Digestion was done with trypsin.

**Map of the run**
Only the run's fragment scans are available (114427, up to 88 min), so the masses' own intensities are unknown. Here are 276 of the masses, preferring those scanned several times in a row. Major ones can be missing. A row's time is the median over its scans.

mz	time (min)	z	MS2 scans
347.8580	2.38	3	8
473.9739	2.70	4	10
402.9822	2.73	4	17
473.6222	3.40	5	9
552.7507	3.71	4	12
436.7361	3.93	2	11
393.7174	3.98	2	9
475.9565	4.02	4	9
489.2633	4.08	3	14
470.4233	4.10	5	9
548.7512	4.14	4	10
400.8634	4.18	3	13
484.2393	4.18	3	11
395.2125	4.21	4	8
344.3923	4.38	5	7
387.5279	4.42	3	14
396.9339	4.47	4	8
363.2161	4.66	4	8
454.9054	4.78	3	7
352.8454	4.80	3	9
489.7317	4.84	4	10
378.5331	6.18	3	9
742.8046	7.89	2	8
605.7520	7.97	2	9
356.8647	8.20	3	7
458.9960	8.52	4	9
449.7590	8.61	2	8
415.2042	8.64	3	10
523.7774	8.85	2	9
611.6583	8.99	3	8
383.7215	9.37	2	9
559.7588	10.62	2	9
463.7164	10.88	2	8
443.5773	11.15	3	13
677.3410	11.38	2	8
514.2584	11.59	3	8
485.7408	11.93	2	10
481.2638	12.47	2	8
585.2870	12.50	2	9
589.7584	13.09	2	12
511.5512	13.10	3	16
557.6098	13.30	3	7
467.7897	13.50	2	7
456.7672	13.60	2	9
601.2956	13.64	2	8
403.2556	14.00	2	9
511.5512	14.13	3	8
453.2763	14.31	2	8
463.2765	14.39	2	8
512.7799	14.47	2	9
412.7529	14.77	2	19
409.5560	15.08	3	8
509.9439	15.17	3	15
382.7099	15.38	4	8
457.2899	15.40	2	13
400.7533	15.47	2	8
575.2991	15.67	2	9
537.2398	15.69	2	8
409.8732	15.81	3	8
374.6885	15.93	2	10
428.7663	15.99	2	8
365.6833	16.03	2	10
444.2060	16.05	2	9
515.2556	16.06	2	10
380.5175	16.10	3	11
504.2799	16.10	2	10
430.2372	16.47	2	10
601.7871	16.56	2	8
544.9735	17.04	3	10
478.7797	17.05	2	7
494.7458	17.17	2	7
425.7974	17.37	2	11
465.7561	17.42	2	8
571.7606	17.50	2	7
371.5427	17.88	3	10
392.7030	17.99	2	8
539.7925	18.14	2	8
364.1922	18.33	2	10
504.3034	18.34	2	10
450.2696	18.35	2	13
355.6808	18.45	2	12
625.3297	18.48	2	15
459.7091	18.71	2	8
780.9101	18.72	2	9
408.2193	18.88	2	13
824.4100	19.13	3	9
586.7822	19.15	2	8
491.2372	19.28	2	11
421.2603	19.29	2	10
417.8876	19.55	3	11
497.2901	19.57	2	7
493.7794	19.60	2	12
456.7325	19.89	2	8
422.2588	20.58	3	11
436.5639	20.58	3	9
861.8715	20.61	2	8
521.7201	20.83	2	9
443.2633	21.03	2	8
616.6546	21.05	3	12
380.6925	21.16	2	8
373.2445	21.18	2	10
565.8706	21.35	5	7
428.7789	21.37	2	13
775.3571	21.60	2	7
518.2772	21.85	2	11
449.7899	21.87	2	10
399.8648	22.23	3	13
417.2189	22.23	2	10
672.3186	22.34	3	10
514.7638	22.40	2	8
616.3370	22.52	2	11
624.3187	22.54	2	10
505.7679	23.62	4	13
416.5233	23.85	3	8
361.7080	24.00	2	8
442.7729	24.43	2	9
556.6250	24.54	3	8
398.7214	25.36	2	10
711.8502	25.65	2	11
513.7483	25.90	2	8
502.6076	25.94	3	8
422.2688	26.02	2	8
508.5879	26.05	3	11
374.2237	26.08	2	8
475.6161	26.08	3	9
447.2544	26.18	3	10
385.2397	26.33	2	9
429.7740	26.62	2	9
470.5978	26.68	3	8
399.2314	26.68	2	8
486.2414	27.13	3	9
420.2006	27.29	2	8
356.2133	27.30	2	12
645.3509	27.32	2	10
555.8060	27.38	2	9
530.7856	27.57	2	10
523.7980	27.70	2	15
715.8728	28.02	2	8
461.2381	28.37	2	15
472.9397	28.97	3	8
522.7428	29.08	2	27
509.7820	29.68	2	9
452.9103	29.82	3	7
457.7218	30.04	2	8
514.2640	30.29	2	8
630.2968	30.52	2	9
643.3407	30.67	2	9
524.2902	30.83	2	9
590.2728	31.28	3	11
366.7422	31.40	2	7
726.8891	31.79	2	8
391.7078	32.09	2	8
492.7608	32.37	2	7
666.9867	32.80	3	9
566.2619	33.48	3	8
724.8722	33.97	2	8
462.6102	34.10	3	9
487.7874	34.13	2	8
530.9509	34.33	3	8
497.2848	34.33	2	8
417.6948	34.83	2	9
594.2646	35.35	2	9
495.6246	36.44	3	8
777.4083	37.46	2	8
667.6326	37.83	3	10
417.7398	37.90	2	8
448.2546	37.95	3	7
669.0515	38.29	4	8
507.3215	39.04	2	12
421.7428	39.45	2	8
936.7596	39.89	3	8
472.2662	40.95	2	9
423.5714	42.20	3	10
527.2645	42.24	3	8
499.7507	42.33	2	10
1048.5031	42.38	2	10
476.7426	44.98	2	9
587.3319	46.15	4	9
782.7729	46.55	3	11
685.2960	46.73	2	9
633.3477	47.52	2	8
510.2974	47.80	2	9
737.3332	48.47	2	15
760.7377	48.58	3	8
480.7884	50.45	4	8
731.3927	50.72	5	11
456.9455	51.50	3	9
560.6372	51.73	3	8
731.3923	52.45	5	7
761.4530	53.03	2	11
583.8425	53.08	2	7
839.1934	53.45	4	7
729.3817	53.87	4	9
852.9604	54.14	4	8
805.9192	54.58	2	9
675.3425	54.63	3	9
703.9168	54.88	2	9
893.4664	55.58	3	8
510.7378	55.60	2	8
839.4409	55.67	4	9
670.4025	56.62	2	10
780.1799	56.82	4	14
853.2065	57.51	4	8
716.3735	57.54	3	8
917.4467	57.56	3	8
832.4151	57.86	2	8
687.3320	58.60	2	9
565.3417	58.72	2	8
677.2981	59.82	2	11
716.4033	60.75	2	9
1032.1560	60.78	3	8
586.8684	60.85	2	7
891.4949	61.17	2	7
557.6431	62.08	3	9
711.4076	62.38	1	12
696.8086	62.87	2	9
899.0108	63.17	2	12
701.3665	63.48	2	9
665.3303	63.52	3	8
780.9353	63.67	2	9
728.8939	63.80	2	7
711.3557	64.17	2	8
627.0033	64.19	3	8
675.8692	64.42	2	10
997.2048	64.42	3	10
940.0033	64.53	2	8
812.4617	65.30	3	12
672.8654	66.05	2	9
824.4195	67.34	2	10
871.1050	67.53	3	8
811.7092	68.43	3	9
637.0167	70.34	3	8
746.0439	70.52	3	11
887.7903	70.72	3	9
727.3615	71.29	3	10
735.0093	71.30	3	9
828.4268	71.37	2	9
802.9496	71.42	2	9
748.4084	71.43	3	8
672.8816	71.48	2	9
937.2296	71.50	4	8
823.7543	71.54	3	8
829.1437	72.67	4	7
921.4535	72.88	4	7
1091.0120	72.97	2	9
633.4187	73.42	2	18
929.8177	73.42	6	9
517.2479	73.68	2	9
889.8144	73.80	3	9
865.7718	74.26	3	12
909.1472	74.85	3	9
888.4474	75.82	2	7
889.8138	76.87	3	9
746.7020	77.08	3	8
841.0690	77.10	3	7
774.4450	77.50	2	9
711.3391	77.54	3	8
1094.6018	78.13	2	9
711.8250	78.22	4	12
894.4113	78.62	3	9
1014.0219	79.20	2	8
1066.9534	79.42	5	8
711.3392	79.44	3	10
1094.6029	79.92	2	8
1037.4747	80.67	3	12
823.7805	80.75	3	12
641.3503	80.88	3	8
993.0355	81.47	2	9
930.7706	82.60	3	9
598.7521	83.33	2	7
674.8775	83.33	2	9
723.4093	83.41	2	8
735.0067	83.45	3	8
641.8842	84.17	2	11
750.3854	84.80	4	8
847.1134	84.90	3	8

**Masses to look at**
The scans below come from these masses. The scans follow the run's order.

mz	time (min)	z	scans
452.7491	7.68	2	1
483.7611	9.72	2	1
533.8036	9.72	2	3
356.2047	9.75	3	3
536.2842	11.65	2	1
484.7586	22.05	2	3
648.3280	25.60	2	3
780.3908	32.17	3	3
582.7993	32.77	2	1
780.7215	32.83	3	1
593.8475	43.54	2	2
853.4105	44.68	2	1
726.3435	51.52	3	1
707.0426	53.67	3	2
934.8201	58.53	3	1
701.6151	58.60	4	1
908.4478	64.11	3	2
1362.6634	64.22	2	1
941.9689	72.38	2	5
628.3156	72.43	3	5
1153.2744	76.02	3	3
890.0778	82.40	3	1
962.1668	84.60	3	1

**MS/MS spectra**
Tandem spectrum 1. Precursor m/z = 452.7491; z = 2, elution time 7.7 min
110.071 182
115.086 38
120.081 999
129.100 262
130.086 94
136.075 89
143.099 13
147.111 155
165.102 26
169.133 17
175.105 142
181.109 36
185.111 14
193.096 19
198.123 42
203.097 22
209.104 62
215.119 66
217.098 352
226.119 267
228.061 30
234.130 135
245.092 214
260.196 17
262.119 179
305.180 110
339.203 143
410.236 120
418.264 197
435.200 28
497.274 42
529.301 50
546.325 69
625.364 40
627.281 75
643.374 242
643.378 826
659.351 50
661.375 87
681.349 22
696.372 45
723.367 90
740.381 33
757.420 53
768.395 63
Interpretation: FNPQIASK, 99%
Annotated peaks: 120.08 is imm(F), 130.09 is y1-NH3+, 147.11 is y1+, 198.12 is internal PQ-CO, 226.12 is internal PQ, 245.09 is b2-NH3+, 262.12 is b2+, 305.18 is y3+, 339.20 is internal PQI, 410.24 is internal PQIA, 418.26 is y4+, 497.27 is internal PQIAS, 529.30 is y5-NH3+, 546.33 is y5+, 625.36 is y6-H2O+, 643.38 is y6+, 740.38 is b7-H2O+, 757.42 is y7+

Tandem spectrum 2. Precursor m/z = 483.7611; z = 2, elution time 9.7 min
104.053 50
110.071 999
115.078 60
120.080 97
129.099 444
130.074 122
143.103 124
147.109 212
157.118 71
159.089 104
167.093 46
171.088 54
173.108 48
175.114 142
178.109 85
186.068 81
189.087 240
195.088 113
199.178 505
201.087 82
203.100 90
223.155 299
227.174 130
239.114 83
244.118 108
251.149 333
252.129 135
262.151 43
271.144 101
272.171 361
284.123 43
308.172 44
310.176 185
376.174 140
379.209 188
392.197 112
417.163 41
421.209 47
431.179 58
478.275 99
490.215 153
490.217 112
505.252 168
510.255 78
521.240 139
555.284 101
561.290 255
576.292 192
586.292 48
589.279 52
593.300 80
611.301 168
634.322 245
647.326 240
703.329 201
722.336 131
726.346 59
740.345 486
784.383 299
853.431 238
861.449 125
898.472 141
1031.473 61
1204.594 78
Interpretation: LLETAEYK, 99%
Annotated peaks: 199.18 is a2+, 227.17 is b2+, 310.18 is y2+, 421.21 is y3-H2O+, 431.18 is internal ETAE, 510.26 is y4+, 593.30 is y5-H2O+, 611.30 is y5+, 722.34 is y6-H2O+, 740.35 is y6+, 853.43 is y7+
Further peaks fit a co-eluting peptide: HLAGVDDQGHLHAAGWSR, 4+, precursor 482.49. Ions: 251.15 is b2+, 262.15 is y2+, 379.21 is b4+, 478.28 is b5+, 505.25 is y4+, 576.29 is y5+, 647.33 is y6+, 784.38 is y7+

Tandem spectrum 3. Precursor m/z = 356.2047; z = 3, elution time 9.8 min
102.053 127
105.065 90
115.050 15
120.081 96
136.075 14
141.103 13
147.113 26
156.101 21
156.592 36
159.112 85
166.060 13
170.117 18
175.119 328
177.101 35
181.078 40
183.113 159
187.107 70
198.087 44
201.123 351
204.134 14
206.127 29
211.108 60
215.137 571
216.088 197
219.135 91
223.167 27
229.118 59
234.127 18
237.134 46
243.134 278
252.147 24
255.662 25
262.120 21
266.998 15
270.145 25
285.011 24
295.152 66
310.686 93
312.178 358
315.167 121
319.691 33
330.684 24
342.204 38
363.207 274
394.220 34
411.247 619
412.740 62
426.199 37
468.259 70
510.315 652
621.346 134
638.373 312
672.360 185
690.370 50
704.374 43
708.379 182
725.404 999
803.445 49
Interpretation: LEVSQVVHR, 99%
Annotated peaks: 102.05 is imm(E), 156.59 is y2++, 159.11 is internal VS-CO, 175.12 is y1+, 187.11 is internal VS, 201.12 is internal EV-CO, 206.13 is y3++, 211.11 is internal EV-H2O, 215.14 is a2+, 229.12 is internal EV, 237.13 is internal VH, 243.13 is b2+, 255.66 is y4++, 295.15 is y2-NH3+, 312.18 is y2+, 315.17 is internal VSQ, 319.69 is y5++, 342.20 is b3+, 363.21 is y6++, 394.22 is y3-NH3+, 411.25 is y3+, 412.74 is y7++, 468.26 is y8-H2O++, 510.32 is y4+, 621.35 is y5-NH3+, 638.37 is y5+, 708.38 is y6-NH3+, 725.40 is y6+

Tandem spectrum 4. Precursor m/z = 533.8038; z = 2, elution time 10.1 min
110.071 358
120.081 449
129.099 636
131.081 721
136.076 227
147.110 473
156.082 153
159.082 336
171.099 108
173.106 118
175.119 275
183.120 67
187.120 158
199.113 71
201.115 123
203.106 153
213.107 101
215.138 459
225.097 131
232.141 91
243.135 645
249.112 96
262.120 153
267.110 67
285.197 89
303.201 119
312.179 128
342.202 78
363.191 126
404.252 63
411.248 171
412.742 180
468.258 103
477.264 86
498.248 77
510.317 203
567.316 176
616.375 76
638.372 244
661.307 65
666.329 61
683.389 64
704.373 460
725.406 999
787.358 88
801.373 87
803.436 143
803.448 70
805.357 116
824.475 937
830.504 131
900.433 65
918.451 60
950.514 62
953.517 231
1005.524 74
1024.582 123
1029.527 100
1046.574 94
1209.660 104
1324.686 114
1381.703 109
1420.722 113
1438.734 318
Same neutral mass as scan 3, at another charge and at about the same time. The peaks in common include scan 3's b3+, y1+, y2+, y3+, y4+, y5+, y6+ and y7++.
Interpretation: LEVSQVVHR, 99%
Annotated peaks: 110.07 is imm(H), 175.12 is y1+, 215.14 is a2+, 243.14 is b2+, 312.18 is y2+, 342.20 is b3+, 411.25 is y3+, 412.74 is y7++, 468.26 is y8-H2O++, 477.26 is y8++, 510.32 is y4+, 638.37 is y5+, 725.41 is y6+, 824.48 is y7+, 953.52 is y8+

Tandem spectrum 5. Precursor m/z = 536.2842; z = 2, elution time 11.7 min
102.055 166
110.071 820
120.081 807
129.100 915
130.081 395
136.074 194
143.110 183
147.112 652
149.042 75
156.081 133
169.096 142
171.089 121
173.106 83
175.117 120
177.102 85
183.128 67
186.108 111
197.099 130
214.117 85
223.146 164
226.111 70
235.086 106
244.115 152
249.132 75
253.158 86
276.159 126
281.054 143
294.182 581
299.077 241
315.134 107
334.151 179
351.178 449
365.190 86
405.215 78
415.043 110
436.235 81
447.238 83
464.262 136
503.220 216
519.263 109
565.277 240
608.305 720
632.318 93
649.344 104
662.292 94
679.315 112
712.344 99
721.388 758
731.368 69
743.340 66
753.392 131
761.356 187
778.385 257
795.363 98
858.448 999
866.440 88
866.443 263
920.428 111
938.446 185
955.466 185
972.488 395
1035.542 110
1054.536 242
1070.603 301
Interpretation: VNHLANEFK, 99%
Annotated peaks: 102.06 is imm(E), 110.07 is imm(H), 120.08 is imm(F), 147.11 is y1+, 214.12 is b2+, 294.18 is y2+, 334.15 is b3-NH3+, 351.18 is b3+, 365.19 is internal NHL, 405.22 is y3-H2O+, 447.24 is b4-NH3+, 464.26 is b4+, 608.31 is y5+, 632.32 is b6-NH3+, 649.34 is b6+, 721.39 is y6+, 761.36 is b7-NH3+, 778.39 is b7+, 858.45 is y7+, 955.47 is y8-NH3+, 972.49 is y8+

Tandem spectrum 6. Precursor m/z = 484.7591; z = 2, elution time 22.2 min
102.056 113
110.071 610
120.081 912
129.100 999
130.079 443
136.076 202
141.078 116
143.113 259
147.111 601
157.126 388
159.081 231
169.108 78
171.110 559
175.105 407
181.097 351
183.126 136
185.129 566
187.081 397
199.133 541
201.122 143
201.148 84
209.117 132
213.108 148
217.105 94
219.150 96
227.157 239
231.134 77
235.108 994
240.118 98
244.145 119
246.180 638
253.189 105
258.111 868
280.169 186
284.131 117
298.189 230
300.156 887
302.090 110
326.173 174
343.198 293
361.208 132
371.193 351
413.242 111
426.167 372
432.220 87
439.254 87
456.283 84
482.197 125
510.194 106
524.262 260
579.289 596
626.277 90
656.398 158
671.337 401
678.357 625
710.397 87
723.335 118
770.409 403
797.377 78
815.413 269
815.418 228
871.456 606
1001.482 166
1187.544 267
Interpretation: PTVFYDVK, 99%
Annotated peaks: 120.08 is imm(F), 136.08 is imm(Y), 147.11 is y1+, 171.11 is a2+, 181.10 is b2-H2O+, 246.18 is y2+, 280.17 is b3-H2O+, 343.20 is y3-H2O+, 361.21 is y3+, 426.17 is internal FYD, 524.26 is y4+, 671.34 is y5+, 723.34 is b6+, 770.41 is y6+, 871.46 is y7+

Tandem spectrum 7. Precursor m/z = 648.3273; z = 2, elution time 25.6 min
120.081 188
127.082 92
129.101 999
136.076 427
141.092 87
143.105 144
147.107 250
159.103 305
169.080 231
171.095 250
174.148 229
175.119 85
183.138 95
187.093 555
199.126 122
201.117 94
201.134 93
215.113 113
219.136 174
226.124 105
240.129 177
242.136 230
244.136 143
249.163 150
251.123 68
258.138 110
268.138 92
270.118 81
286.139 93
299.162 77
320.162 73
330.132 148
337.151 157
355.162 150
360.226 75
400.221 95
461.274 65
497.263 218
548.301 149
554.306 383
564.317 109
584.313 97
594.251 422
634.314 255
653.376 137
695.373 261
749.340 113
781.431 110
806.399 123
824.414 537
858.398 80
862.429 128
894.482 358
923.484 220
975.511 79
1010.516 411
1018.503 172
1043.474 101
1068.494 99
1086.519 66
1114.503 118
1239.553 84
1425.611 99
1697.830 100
Interpretation: EGVSVEFSTNVK, 99%
Annotated peaks: 120.08 is imm(F), 286.14 is b3+, 355.16 is b4-H2O+, 360.23 is y3+, 461.27 is y4+, 548.30 is y5+, 695.37 is y6+, 806.40 is y7-H2O+, 824.41 is y7+, 923.48 is y8+, 1010.52 is y9+

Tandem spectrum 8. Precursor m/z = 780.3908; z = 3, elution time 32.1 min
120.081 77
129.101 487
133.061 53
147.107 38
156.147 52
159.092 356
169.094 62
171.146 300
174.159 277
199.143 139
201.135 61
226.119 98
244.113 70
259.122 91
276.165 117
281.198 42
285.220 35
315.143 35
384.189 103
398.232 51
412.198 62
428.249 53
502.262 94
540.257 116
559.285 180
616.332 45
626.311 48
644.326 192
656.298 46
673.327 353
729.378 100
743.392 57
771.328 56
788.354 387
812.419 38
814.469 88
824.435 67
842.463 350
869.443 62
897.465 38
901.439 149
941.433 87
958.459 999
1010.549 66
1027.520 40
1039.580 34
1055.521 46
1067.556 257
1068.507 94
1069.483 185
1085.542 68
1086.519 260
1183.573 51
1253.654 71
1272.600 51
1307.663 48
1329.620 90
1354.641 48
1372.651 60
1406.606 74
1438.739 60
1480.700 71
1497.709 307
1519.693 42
Interpretation: VVTDKEGIPAGWQGLDNGPETR, 99%
Annotated peaks: 159.09 is imm(W), 199.14 is b2+, 226.12 is internal PAG, 276.17 is y2+, 315.14 is internal WQ, 412.20 is internal PAGW, 428.25 is internal KEGI, 502.26 is y4+, 540.26 is internal PAGWQ, 559.29 is y5+, 656.30 is y6-NH3+, 673.33 is y6+, 729.38 is b7+, 771.33 is y7-NH3+, 788.35 is y7+, 814.47 is a8+, 842.46 is b8+, 901.44 is y8+, 941.43 is y9-NH3+, 958.46 is y9+, 1010.55 is b10+, 1068.51 is y10-H2O+, 1069.48 is y10-NH3+, 1086.52 is y10+, 1253.65 is b12+, 1272.60 is y11+, 1329.62 is y12+, 1438.74 is b14+, 1497.71 is y14+

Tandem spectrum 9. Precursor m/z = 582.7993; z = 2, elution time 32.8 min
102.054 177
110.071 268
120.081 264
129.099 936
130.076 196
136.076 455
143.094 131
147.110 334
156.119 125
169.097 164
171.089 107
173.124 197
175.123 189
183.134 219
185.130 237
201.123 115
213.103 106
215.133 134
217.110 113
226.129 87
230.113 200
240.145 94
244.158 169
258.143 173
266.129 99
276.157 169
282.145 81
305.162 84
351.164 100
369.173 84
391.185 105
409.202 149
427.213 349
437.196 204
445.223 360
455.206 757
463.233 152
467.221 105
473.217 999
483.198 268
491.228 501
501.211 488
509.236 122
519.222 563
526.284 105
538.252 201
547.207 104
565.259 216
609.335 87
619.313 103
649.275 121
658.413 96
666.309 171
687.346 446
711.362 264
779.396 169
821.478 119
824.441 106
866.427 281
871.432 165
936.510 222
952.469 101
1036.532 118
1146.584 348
Interpretation: QGLSLQFDEK, 99%
Annotated peaks: 102.05 is imm(E), 120.08 is imm(F), 147.11 is y1+, 258.14 is y2-H2O+, 276.16 is y2+, 282.15 is b3-NH3+, 369.17 is b4-NH3+, 391.19 is y3+, 538.25 is y4+, 609.34 is b6-H2O+, 649.28 is y5-NH3+, 666.31 is y5+, 779.40 is y6+, 866.43 is y7+, 871.43 is b8-H2O+, 1036.53 is y9+

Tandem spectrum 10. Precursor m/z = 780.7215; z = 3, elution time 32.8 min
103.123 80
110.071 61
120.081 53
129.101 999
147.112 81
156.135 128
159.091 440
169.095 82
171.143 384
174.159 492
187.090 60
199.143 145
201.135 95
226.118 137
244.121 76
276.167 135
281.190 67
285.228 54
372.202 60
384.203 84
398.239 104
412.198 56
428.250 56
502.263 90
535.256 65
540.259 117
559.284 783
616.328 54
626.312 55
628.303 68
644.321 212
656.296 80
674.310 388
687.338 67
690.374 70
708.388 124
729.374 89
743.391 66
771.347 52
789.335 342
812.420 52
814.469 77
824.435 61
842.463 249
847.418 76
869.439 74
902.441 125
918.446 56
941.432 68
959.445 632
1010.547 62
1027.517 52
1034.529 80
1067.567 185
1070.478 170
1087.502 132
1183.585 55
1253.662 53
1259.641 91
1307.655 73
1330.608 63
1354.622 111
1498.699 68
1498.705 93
Against scan 8, this peptide measures about 0.99 Da heavier. The peaks in common include that scan's b2+, b7+, b8+, b10+, b12+, y2+, y4+ and y5+. Moved by the same mass: that scan's y6+ to 674.31, y7+ to 789.34, y9+ to 959.45, y10+ to 1087.50, y12+ to 1330.61.
Interpretation: VVTDKEGIPAGWQGLDN(deam)GPETR, 99%
Annotated peaks: 159.09 is imm(W), 199.14 is b2+, 226.12 is internal PAG, 276.17 is y2+, 412.20 is internal PAGW, 428.25 is internal KEGI, 502.26 is y4+, 535.26 is y10-H2O++, 540.26 is internal PAGWQ, 559.28 is y5+, 656.30 is y6-H2O+, 674.31 is y6+, 729.37 is b7+, 789.34 is y7+, 814.47 is a8+, 824.44 is b8-H2O+, 842.46 is b8+, 941.43 is y9-H2O+, 959.45 is y9+, 1010.55 is b10+, 1067.57 is b11+, 1070.48 is y10-NH3+, 1087.50 is y10+, 1253.66 is b12+, 1330.61 is y12+, 1498.70 is y14+

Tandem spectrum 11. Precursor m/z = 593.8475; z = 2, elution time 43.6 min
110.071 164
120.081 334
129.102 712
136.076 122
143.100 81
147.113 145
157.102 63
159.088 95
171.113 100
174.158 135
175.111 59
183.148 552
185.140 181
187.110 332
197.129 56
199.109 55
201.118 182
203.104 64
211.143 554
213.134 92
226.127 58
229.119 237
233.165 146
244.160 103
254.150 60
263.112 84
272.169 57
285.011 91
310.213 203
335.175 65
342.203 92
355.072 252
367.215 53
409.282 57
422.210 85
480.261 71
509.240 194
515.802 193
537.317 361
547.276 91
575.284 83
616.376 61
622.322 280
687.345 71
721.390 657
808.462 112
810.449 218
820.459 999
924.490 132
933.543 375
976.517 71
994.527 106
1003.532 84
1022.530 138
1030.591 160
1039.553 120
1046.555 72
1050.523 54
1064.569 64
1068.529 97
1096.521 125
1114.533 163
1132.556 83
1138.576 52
Interpretation: GVPLVVISSGMK, 99%
Annotated peaks: 129.10 is a2+, 147.11 is y1+, 254.15 is b3+, 310.21 is internal VPL, 335.18 is y3+, 409.28 is internal VPLV, 422.21 is y4+, 509.24 is y5+, 515.80 is y10++, 622.32 is y6+, 721.39 is y7+, 820.46 is y8+, 933.54 is y9+, 1030.59 is y10+

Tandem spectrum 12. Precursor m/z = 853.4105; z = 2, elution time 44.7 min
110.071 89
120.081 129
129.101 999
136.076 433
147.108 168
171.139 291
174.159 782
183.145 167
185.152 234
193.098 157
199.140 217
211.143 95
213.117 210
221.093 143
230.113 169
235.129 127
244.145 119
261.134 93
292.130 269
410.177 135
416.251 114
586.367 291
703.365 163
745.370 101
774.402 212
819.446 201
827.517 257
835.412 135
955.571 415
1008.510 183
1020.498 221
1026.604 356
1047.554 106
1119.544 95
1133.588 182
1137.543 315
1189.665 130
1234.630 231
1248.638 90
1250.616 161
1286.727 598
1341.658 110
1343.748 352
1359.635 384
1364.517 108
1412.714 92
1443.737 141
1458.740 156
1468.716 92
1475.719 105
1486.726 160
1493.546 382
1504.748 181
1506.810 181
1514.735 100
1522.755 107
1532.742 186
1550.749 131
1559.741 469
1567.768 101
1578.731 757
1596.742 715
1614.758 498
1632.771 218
Interpretation: GYAYIEFENVDSVAK picked at isotope +1, 75%
Annotated peaks: 120.08 is imm(F), 129.10 is y1-H2O+, 136.08 is imm(Y), 193.10 is a2+, 221.09 is b2+, 292.13 is b3+, 1008.51 is y9+, 1119.54 is y10-H2O+, 1137.54 is y10+, 1250.62 is y11+

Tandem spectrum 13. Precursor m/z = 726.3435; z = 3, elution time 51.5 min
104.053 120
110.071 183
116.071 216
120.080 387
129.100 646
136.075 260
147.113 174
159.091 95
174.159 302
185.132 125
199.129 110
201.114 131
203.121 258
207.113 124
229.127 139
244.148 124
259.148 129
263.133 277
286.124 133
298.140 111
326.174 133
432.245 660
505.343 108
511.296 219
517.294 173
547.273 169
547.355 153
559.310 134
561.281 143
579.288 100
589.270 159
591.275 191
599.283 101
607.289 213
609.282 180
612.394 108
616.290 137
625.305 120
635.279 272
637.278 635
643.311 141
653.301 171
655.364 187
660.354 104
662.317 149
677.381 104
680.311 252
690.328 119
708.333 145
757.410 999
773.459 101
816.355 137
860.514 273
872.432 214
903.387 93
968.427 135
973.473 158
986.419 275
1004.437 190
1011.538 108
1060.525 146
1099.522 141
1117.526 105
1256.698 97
Interpretation: MVFDHWSTLSTDPLDPSTK, 99%
Annotated peaks: 104.05 is imm(M), 110.07 is imm(H), 116.07 is y2-NH3++, 120.08 is imm(F), 147.11 is y1+, 159.09 is y3-H2O++, 203.12 is a2+, 326.17 is internal DPL, 432.25 is y4+, 547.27 is y5+, 653.30 is b11++, 660.35 is y6+, 757.41 is y7+, 816.36 is b6+, 872.43 is y8+, 903.39 is b7+, 973.47 is y9+, 986.42 is b8-H2O+, 1004.44 is b8+, 1060.53 is y10+, 1099.52 is b9-H2O+, 1117.53 is b9+

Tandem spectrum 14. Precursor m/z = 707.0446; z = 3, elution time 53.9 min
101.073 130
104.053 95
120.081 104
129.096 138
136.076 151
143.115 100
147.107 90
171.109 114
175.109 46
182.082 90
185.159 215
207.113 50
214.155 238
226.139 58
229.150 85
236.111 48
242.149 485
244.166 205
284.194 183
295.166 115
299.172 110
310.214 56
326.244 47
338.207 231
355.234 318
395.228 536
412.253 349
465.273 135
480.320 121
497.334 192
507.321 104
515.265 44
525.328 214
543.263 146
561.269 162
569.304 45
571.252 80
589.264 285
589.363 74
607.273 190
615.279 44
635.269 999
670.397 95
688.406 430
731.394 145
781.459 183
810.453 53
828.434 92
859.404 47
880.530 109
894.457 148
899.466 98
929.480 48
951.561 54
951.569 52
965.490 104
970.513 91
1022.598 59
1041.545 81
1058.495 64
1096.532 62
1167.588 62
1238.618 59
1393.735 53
Interpretation: IVLAGGAQAVAAMAYGTETVPK picked at isotope +1, 90%
Annotated peaks: 104.05 is imm(M), 136.08 is imm(Y), 244.17 is y2+, 326.24 is b3+, 731.39 is y7+, 781.46 is b9+, 880.53 is b10+, 894.46 is y8+, 951.56 is b11+, 965.49 is y9+, 1022.60 is b12+, 1096.53 is y10+, 1167.59 is y11+, 1238.62 is y12+

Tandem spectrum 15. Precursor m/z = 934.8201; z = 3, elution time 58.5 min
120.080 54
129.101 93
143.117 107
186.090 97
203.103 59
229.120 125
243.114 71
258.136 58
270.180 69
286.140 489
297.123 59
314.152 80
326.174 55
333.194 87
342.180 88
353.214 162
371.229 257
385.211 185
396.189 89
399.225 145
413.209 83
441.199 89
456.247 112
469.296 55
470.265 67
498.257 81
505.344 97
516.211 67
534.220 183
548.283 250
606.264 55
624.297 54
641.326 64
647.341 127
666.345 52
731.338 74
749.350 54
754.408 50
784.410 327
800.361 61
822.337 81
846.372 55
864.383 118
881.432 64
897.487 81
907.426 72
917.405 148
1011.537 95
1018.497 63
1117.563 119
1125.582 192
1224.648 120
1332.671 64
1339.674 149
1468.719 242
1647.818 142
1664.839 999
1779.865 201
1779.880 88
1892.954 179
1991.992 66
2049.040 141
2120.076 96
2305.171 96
Interpretation: LDGIVANAGVLDPVEDVNNIHVSQWK, 99%
Annotated peaks: 129.10 is y1-H2O+, 229.12 is b2+, 270.18 is internal GIV, 286.14 is b3+, 326.17 is internal LDP, 333.19 is y2+, 342.18 is internal NNI, 371.23 is a4+, 385.21 is internal DGIV, 399.23 is b4+, 441.20 is internal DPVE, 548.28 is y4+, 666.35 is b7-NH3+, 754.41 is b8+, 784.41 is y6+, 881.43 is y15-H2O++, 897.49 is y7+, 1011.54 is y8+, 1117.56 is y20++, 1125.58 is y9+, 1224.65 is y10+, 1339.67 is y11+, 1468.72 is y12+, 1647.82 is y14-NH3+, 1664.84 is y14+, 1779.87 is y15+, 1892.95 is y16+, 2049.04 is y18+, 2120.08 is y19+, 2305.17 is y21+

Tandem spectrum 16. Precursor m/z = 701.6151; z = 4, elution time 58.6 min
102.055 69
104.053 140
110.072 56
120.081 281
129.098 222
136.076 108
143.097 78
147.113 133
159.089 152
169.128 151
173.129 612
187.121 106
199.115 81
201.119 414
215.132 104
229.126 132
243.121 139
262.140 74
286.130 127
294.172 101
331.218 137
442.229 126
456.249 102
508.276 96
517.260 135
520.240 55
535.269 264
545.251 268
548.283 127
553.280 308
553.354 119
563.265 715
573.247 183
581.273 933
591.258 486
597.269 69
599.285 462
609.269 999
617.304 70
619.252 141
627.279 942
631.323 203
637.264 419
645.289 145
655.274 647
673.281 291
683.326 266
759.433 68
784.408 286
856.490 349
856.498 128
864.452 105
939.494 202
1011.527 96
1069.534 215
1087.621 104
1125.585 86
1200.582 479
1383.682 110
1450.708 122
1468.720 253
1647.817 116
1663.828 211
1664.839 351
Interpretation: LDGIVANAGVLDPVEDVNNIHVSQWK picked at isotope +1, 70%; or LDGIVAN(deam)AGVLDPVEDVNNIHVSQWK, 20%
Annotated peaks for the first candidate: 102.06 is imm(E), 110.07 is imm(H), 147.11 is y1+, 159.09 is imm(W), 262.14 is y6+++, 548.28 is y4+, 784.41 is y6+, 1011.53 is y8+, 1125.59 is y9+, 1450.71 is y12-H2O+, 1468.72 is y12+, 1647.82 is y14-NH3+, 1664.84 is y14+

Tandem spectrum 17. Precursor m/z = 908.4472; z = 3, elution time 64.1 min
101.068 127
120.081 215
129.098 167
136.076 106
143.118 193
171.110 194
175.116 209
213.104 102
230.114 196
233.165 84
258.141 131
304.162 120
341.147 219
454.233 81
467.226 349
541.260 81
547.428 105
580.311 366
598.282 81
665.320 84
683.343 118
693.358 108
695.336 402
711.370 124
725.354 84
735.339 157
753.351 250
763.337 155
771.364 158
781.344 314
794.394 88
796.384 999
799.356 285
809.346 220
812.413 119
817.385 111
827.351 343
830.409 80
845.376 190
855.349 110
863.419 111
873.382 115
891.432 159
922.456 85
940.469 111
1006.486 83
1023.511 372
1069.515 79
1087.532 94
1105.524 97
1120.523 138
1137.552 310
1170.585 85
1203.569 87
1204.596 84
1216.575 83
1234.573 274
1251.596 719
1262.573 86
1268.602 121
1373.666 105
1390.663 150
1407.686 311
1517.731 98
Interpretation: GLSPDQLTQFTQGVNNNLTDIYER, 99%
Annotated peaks: 120.08 is imm(F), 136.08 is imm(Y), 143.12 is a2+, 171.11 is b2+, 175.12 is y1+, 230.11 is internal TQ, 258.14 is b3+, 304.16 is y2+, 341.15 is internal PDQ, 467.23 is y3+, 580.31 is y4+, 598.28 is b6+, 693.36 is b7-H2O+, 695.34 is y5+, 711.37 is b7+, 794.39 is b8-H2O+, 796.38 is y6+, 812.41 is b8+, 922.46 is b9-H2O+, 940.47 is b9+, 1006.49 is y8-NH3+, 1023.51 is y8+, 1087.53 is b10+, 1120.52 is y9-NH3+, 1137.55 is y9+, 1170.59 is b11-H2O+, 1234.57 is y10-NH3+, 1251.60 is y10+, 1268.60 is y22-NH3++, 1373.67 is b13+, 1390.66 is y12-NH3+, 1407.69 is y12+, 1517.73 is y13-H2O+

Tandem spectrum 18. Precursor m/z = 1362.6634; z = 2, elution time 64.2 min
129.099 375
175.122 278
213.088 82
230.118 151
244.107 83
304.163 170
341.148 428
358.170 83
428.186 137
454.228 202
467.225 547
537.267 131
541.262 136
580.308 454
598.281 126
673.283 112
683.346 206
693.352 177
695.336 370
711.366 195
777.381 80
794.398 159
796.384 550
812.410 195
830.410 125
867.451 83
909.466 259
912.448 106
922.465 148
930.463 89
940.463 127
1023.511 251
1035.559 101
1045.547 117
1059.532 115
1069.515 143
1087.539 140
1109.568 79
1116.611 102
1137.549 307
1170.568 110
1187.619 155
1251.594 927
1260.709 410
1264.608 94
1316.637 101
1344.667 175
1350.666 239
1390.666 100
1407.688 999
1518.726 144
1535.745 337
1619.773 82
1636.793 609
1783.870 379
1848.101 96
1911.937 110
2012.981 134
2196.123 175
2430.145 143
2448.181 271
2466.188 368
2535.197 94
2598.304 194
Interpretation: GLSPDQLTQFTQGVNNNLTDIYER picked at isotope +1, 99%
Annotated peaks: 175.12 is y1+, 213.09 is internal PD, 304.16 is y2+, 341.15 is internal PDQ, 454.23 is internal PDQL, 467.23 is y3+, 580.31 is y4+, 598.28 is b6+, 693.35 is b7-H2O+, 695.34 is y5+, 711.37 is b7+, 794.40 is b8-H2O+, 796.38 is y6+, 812.41 is b8+, 909.47 is y7+, 922.47 is b9-H2O+, 940.46 is b9+, 1023.51 is y8+, 1087.54 is b10+, 1137.55 is y9+, 1170.57 is b11-H2O+, 1251.59 is y10+, 1316.64 is b12+, 1350.67 is y11+, 1390.67 is y12-NH3+, 1407.69 is y12+, 1518.73 is y13-NH3+, 1535.75 is y13+, 1619.77 is y14-NH3+, 1636.79 is y14+, 1783.87 is y15+, 1911.94 is y16+, 2012.98 is y17+, 2448.18 is y21-H2O+, 2466.19 is y21+, 2535.20 is y22-H2O+

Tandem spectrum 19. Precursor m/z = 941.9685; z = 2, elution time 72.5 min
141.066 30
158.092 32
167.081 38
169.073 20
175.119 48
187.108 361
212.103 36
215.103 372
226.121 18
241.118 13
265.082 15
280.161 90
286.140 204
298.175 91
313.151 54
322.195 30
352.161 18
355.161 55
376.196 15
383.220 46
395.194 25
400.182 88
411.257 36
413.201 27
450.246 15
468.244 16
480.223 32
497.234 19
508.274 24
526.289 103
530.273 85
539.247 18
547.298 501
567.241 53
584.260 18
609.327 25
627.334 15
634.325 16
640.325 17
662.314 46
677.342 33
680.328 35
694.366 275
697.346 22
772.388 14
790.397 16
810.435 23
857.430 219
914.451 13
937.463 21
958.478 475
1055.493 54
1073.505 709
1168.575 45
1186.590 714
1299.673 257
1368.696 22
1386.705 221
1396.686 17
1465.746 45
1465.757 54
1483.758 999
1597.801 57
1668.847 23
Interpretation: DVANPSLLDTYFPQFR, 99%
Annotated peaks: 158.09 is y1-NH3+, 175.12 is y1+, 187.11 is a2+, 212.10 is internal NP, 215.10 is b2+, 286.14 is b3+, 298.18 is internal PSL, 400.18 is b4+, 411.26 is internal PSLL, 450.25 is y3+, 497.23 is b5+, 526.29 is internal PSLLD, 530.27 is y4-NH3+, 547.30 is y4+, 567.24 is b6-NH3+, 627.33 is internal PSLLDT, 677.34 is y5-NH3+, 680.33 is b7-NH3+, 694.37 is y5+, 697.35 is b7+, 790.40 is y13-H2O++, 810.44 is b8+, 857.43 is y6+, 958.48 is y7+, 1055.49 is y8-H2O+, 1073.51 is y8+, 1168.58 is y9-H2O+, 1186.59 is y9+, 1299.67 is y10+, 1368.70 is y11-H2O+, 1386.71 is y11+, 1465.75 is y12-H2O+, 1483.76 is y12+, 1597.80 is y13+, 1668.85 is y14+

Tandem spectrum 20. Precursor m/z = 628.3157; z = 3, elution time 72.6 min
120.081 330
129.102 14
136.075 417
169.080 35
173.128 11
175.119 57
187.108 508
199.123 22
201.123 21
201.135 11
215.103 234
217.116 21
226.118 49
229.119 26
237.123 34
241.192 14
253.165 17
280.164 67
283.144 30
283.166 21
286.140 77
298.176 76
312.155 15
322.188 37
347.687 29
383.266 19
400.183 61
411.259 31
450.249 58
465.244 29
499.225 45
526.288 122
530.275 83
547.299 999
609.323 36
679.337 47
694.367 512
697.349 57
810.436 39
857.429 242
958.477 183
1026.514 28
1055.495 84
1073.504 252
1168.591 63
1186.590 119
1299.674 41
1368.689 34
The same neutral mass as scan 19, at another charge and at about the same time. Shared peaks include that scan's y3+, y4+, y5+, y6+, y7+, y8+, y9+ and y10+.
Interpretation: DVANPSLLDTYFPQFR, 99%
Annotated peaks: 120.08 is imm(F), 136.08 is imm(Y), 173.13 is internal SL-CO, 175.12 is y1+, 187.11 is a2+, 201.12 is internal SL, 215.10 is b2+, 217.12 is y3-NH3++, 226.12 is internal PQ, 229.12 is internal LD, 280.16 is internal PSL-H2O, 286.14 is b3+, 298.18 is internal PSL, 322.19 is y2+, 347.69 is y5++, 400.18 is b4+, 411.26 is internal PSLL, 450.25 is y3+, 526.29 is internal PSLLD, 530.28 is y4-NH3+, 547.30 is y4+, 679.34 is b7-H2O+, 694.37 is y5+, 697.35 is b7+, 810.44 is b8+, 857.43 is y6+, 958.48 is y7+, 1026.51 is b10+, 1055.50 is y8-H2O+, 1073.50 is y8+, 1186.59 is y9+, 1299.67 is y10+, 1368.69 is y11-H2O+

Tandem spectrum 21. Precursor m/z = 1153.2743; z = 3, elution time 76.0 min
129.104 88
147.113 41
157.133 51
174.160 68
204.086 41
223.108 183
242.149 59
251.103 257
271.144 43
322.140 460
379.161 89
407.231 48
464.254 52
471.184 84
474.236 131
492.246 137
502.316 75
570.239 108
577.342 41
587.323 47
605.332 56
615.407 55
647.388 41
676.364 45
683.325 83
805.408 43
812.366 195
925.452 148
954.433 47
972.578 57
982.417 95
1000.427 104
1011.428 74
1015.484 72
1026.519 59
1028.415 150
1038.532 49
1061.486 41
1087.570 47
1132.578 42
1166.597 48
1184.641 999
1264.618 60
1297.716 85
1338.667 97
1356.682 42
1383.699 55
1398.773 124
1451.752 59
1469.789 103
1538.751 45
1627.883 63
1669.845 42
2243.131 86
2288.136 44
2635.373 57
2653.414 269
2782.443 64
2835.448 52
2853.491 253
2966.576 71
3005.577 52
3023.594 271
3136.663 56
Interpretation: SYAIGIAEPLSLHVDTYGTATIPDEEVIEIIK, 99%
Annotated peaks: 129.10 is y1-H2O+, 147.11 is y1+, 223.11 is a2+, 242.15 is internal AIG, 251.10 is b2+, 322.14 is b3+, 464.25 is a5+, 474.24 is b5-H2O+, 492.25 is b5+, 502.32 is y4+, 570.24 is internal PDEEV, 587.32 is b6-H2O+, 605.33 is b6+, 615.41 is y5+, 647.39 is internal PLSLHV, 676.36 is b7+, 683.33 is internal PDEEVI, 805.41 is b8+, 972.58 is y8+, 1087.57 is y9+, 1184.64 is y10+, 1297.72 is y11+, 1398.77 is y12+, 1469.79 is y13+, 1627.88 is y15+, 2243.13 is y20+, 2635.37 is y24-H2O+, 2653.41 is y24+, 2782.44 is y25+, 2835.45 is y26-H2O+, 2853.49 is y26+, 2966.58 is y27+, 3005.58 is y28-H2O+, 3023.59 is y28+, 3136.66 is y29+

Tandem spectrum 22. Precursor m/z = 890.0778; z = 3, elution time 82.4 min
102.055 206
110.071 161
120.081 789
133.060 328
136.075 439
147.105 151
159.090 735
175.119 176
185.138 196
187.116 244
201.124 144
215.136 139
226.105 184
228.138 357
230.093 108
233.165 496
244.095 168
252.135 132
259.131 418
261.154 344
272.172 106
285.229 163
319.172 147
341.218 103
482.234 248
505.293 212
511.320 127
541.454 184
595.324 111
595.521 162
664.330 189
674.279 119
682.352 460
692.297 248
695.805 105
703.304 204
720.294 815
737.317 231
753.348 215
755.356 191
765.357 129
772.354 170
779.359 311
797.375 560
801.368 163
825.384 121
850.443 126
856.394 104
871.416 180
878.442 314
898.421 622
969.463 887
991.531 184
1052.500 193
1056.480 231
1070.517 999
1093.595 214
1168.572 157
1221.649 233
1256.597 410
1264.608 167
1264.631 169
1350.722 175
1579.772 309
Interpretation: FIFFDGEEAINEWTATDSLYGSR, 99%
Annotated peaks: 102.06 is imm(E), 120.08 is imm(F), 136.08 is imm(Y), 159.09 is imm(W), 175.12 is y1+, 201.12 is internal SL, 233.17 is a2+, 244.10 is internal NE, 319.17 is y3+, 482.23 is y4+, 595.32 is y5+, 664.33 is y6-H2O+, 682.35 is y6+, 779.36 is y7-H2O+, 797.38 is y7+, 856.39 is b7+, 898.42 is y8+, 969.46 is y9+, 1052.50 is y10-H2O+, 1056.48 is b9+, 1070.52 is y10+, 1256.60 is y11+

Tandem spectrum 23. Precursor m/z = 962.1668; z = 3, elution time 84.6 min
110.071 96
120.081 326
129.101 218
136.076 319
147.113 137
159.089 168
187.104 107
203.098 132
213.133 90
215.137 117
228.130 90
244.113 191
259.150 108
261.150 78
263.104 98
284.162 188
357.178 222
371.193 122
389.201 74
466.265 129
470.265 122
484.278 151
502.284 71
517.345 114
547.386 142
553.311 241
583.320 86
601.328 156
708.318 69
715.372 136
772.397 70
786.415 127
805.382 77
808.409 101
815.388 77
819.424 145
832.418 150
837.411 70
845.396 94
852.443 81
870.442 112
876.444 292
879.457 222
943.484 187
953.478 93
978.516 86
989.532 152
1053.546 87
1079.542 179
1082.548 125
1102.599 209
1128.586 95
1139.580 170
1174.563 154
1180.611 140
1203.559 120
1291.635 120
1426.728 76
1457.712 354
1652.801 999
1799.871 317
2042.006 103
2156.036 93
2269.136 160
Interpretation: TTVSLILNELFPETWGHIQNDNITK picked at isotope +1, 98%
Annotated peaks: 110.07 is imm(H), 120.08 is imm(F), 129.10 is y1-H2O+, 147.11 is y1+, 284.16 is b3-H2O+, 357.18 is internal LNE, 371.19 is b4-H2O+, 389.20 is b4+, 484.28 is b5-H2O+, 502.28 is b5+, 815.39 is y7-NH3+, 832.42 is y7+, 1082.55 is y9+, 1139.58 is y10+, 1426.73 is y12+, 1652.80 is y14+, 1799.87 is y15+, 2042.01 is y17+, 2156.04 is y18+, 2269.14 is y19+

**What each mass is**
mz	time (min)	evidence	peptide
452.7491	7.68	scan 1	FNPQIASK
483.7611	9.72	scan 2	LLETAEYK
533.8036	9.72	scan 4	LEVSQVVHR
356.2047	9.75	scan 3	LEVSQVVHR
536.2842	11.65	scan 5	VNHLANEFK
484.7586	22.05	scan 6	PTVFYDVK
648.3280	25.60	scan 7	EGVSVEFSTNVK
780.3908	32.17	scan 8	VVTDKEGIPAGWQGLDNGPETR
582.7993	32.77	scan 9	QGLSLQFDEK
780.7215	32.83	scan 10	VVTDKEGIPAGWQGLDN(deam)GPETR
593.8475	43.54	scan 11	GVPLVVISSGMK
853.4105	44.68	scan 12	GYAYIEFENVDSVAK picked at isotope +1 (uncertain)
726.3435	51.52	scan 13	MVFDHWSTLSTDPLDPSTK
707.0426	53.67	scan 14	IVLAGGAQAVAAMAYGTETVPK picked at isotope +1
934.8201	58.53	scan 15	LDGIVANAGVLDPVEDVNNIHVSQWK
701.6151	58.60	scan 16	LDGIVANAGVLDPVEDVNNIHVSQWK picked at isotope +1 (uncertain)
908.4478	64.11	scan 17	GLSPDQLTQFTQGVNNNLTDIYER
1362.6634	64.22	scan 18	GLSPDQLTQFTQGVNNNLTDIYER picked at isotope +1
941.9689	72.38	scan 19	DVANPSLLDTYFPQFR
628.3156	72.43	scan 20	DVANPSLLDTYFPQFR
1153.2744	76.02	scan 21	SYAIGIAEPLSLHVDTYGTATIPDEEVIEIIK
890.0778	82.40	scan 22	FIFFDGEEAINEWTATDSLYGSR
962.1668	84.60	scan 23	TTVSLILNELFPETWGHIQNDNITK picked at isotope +1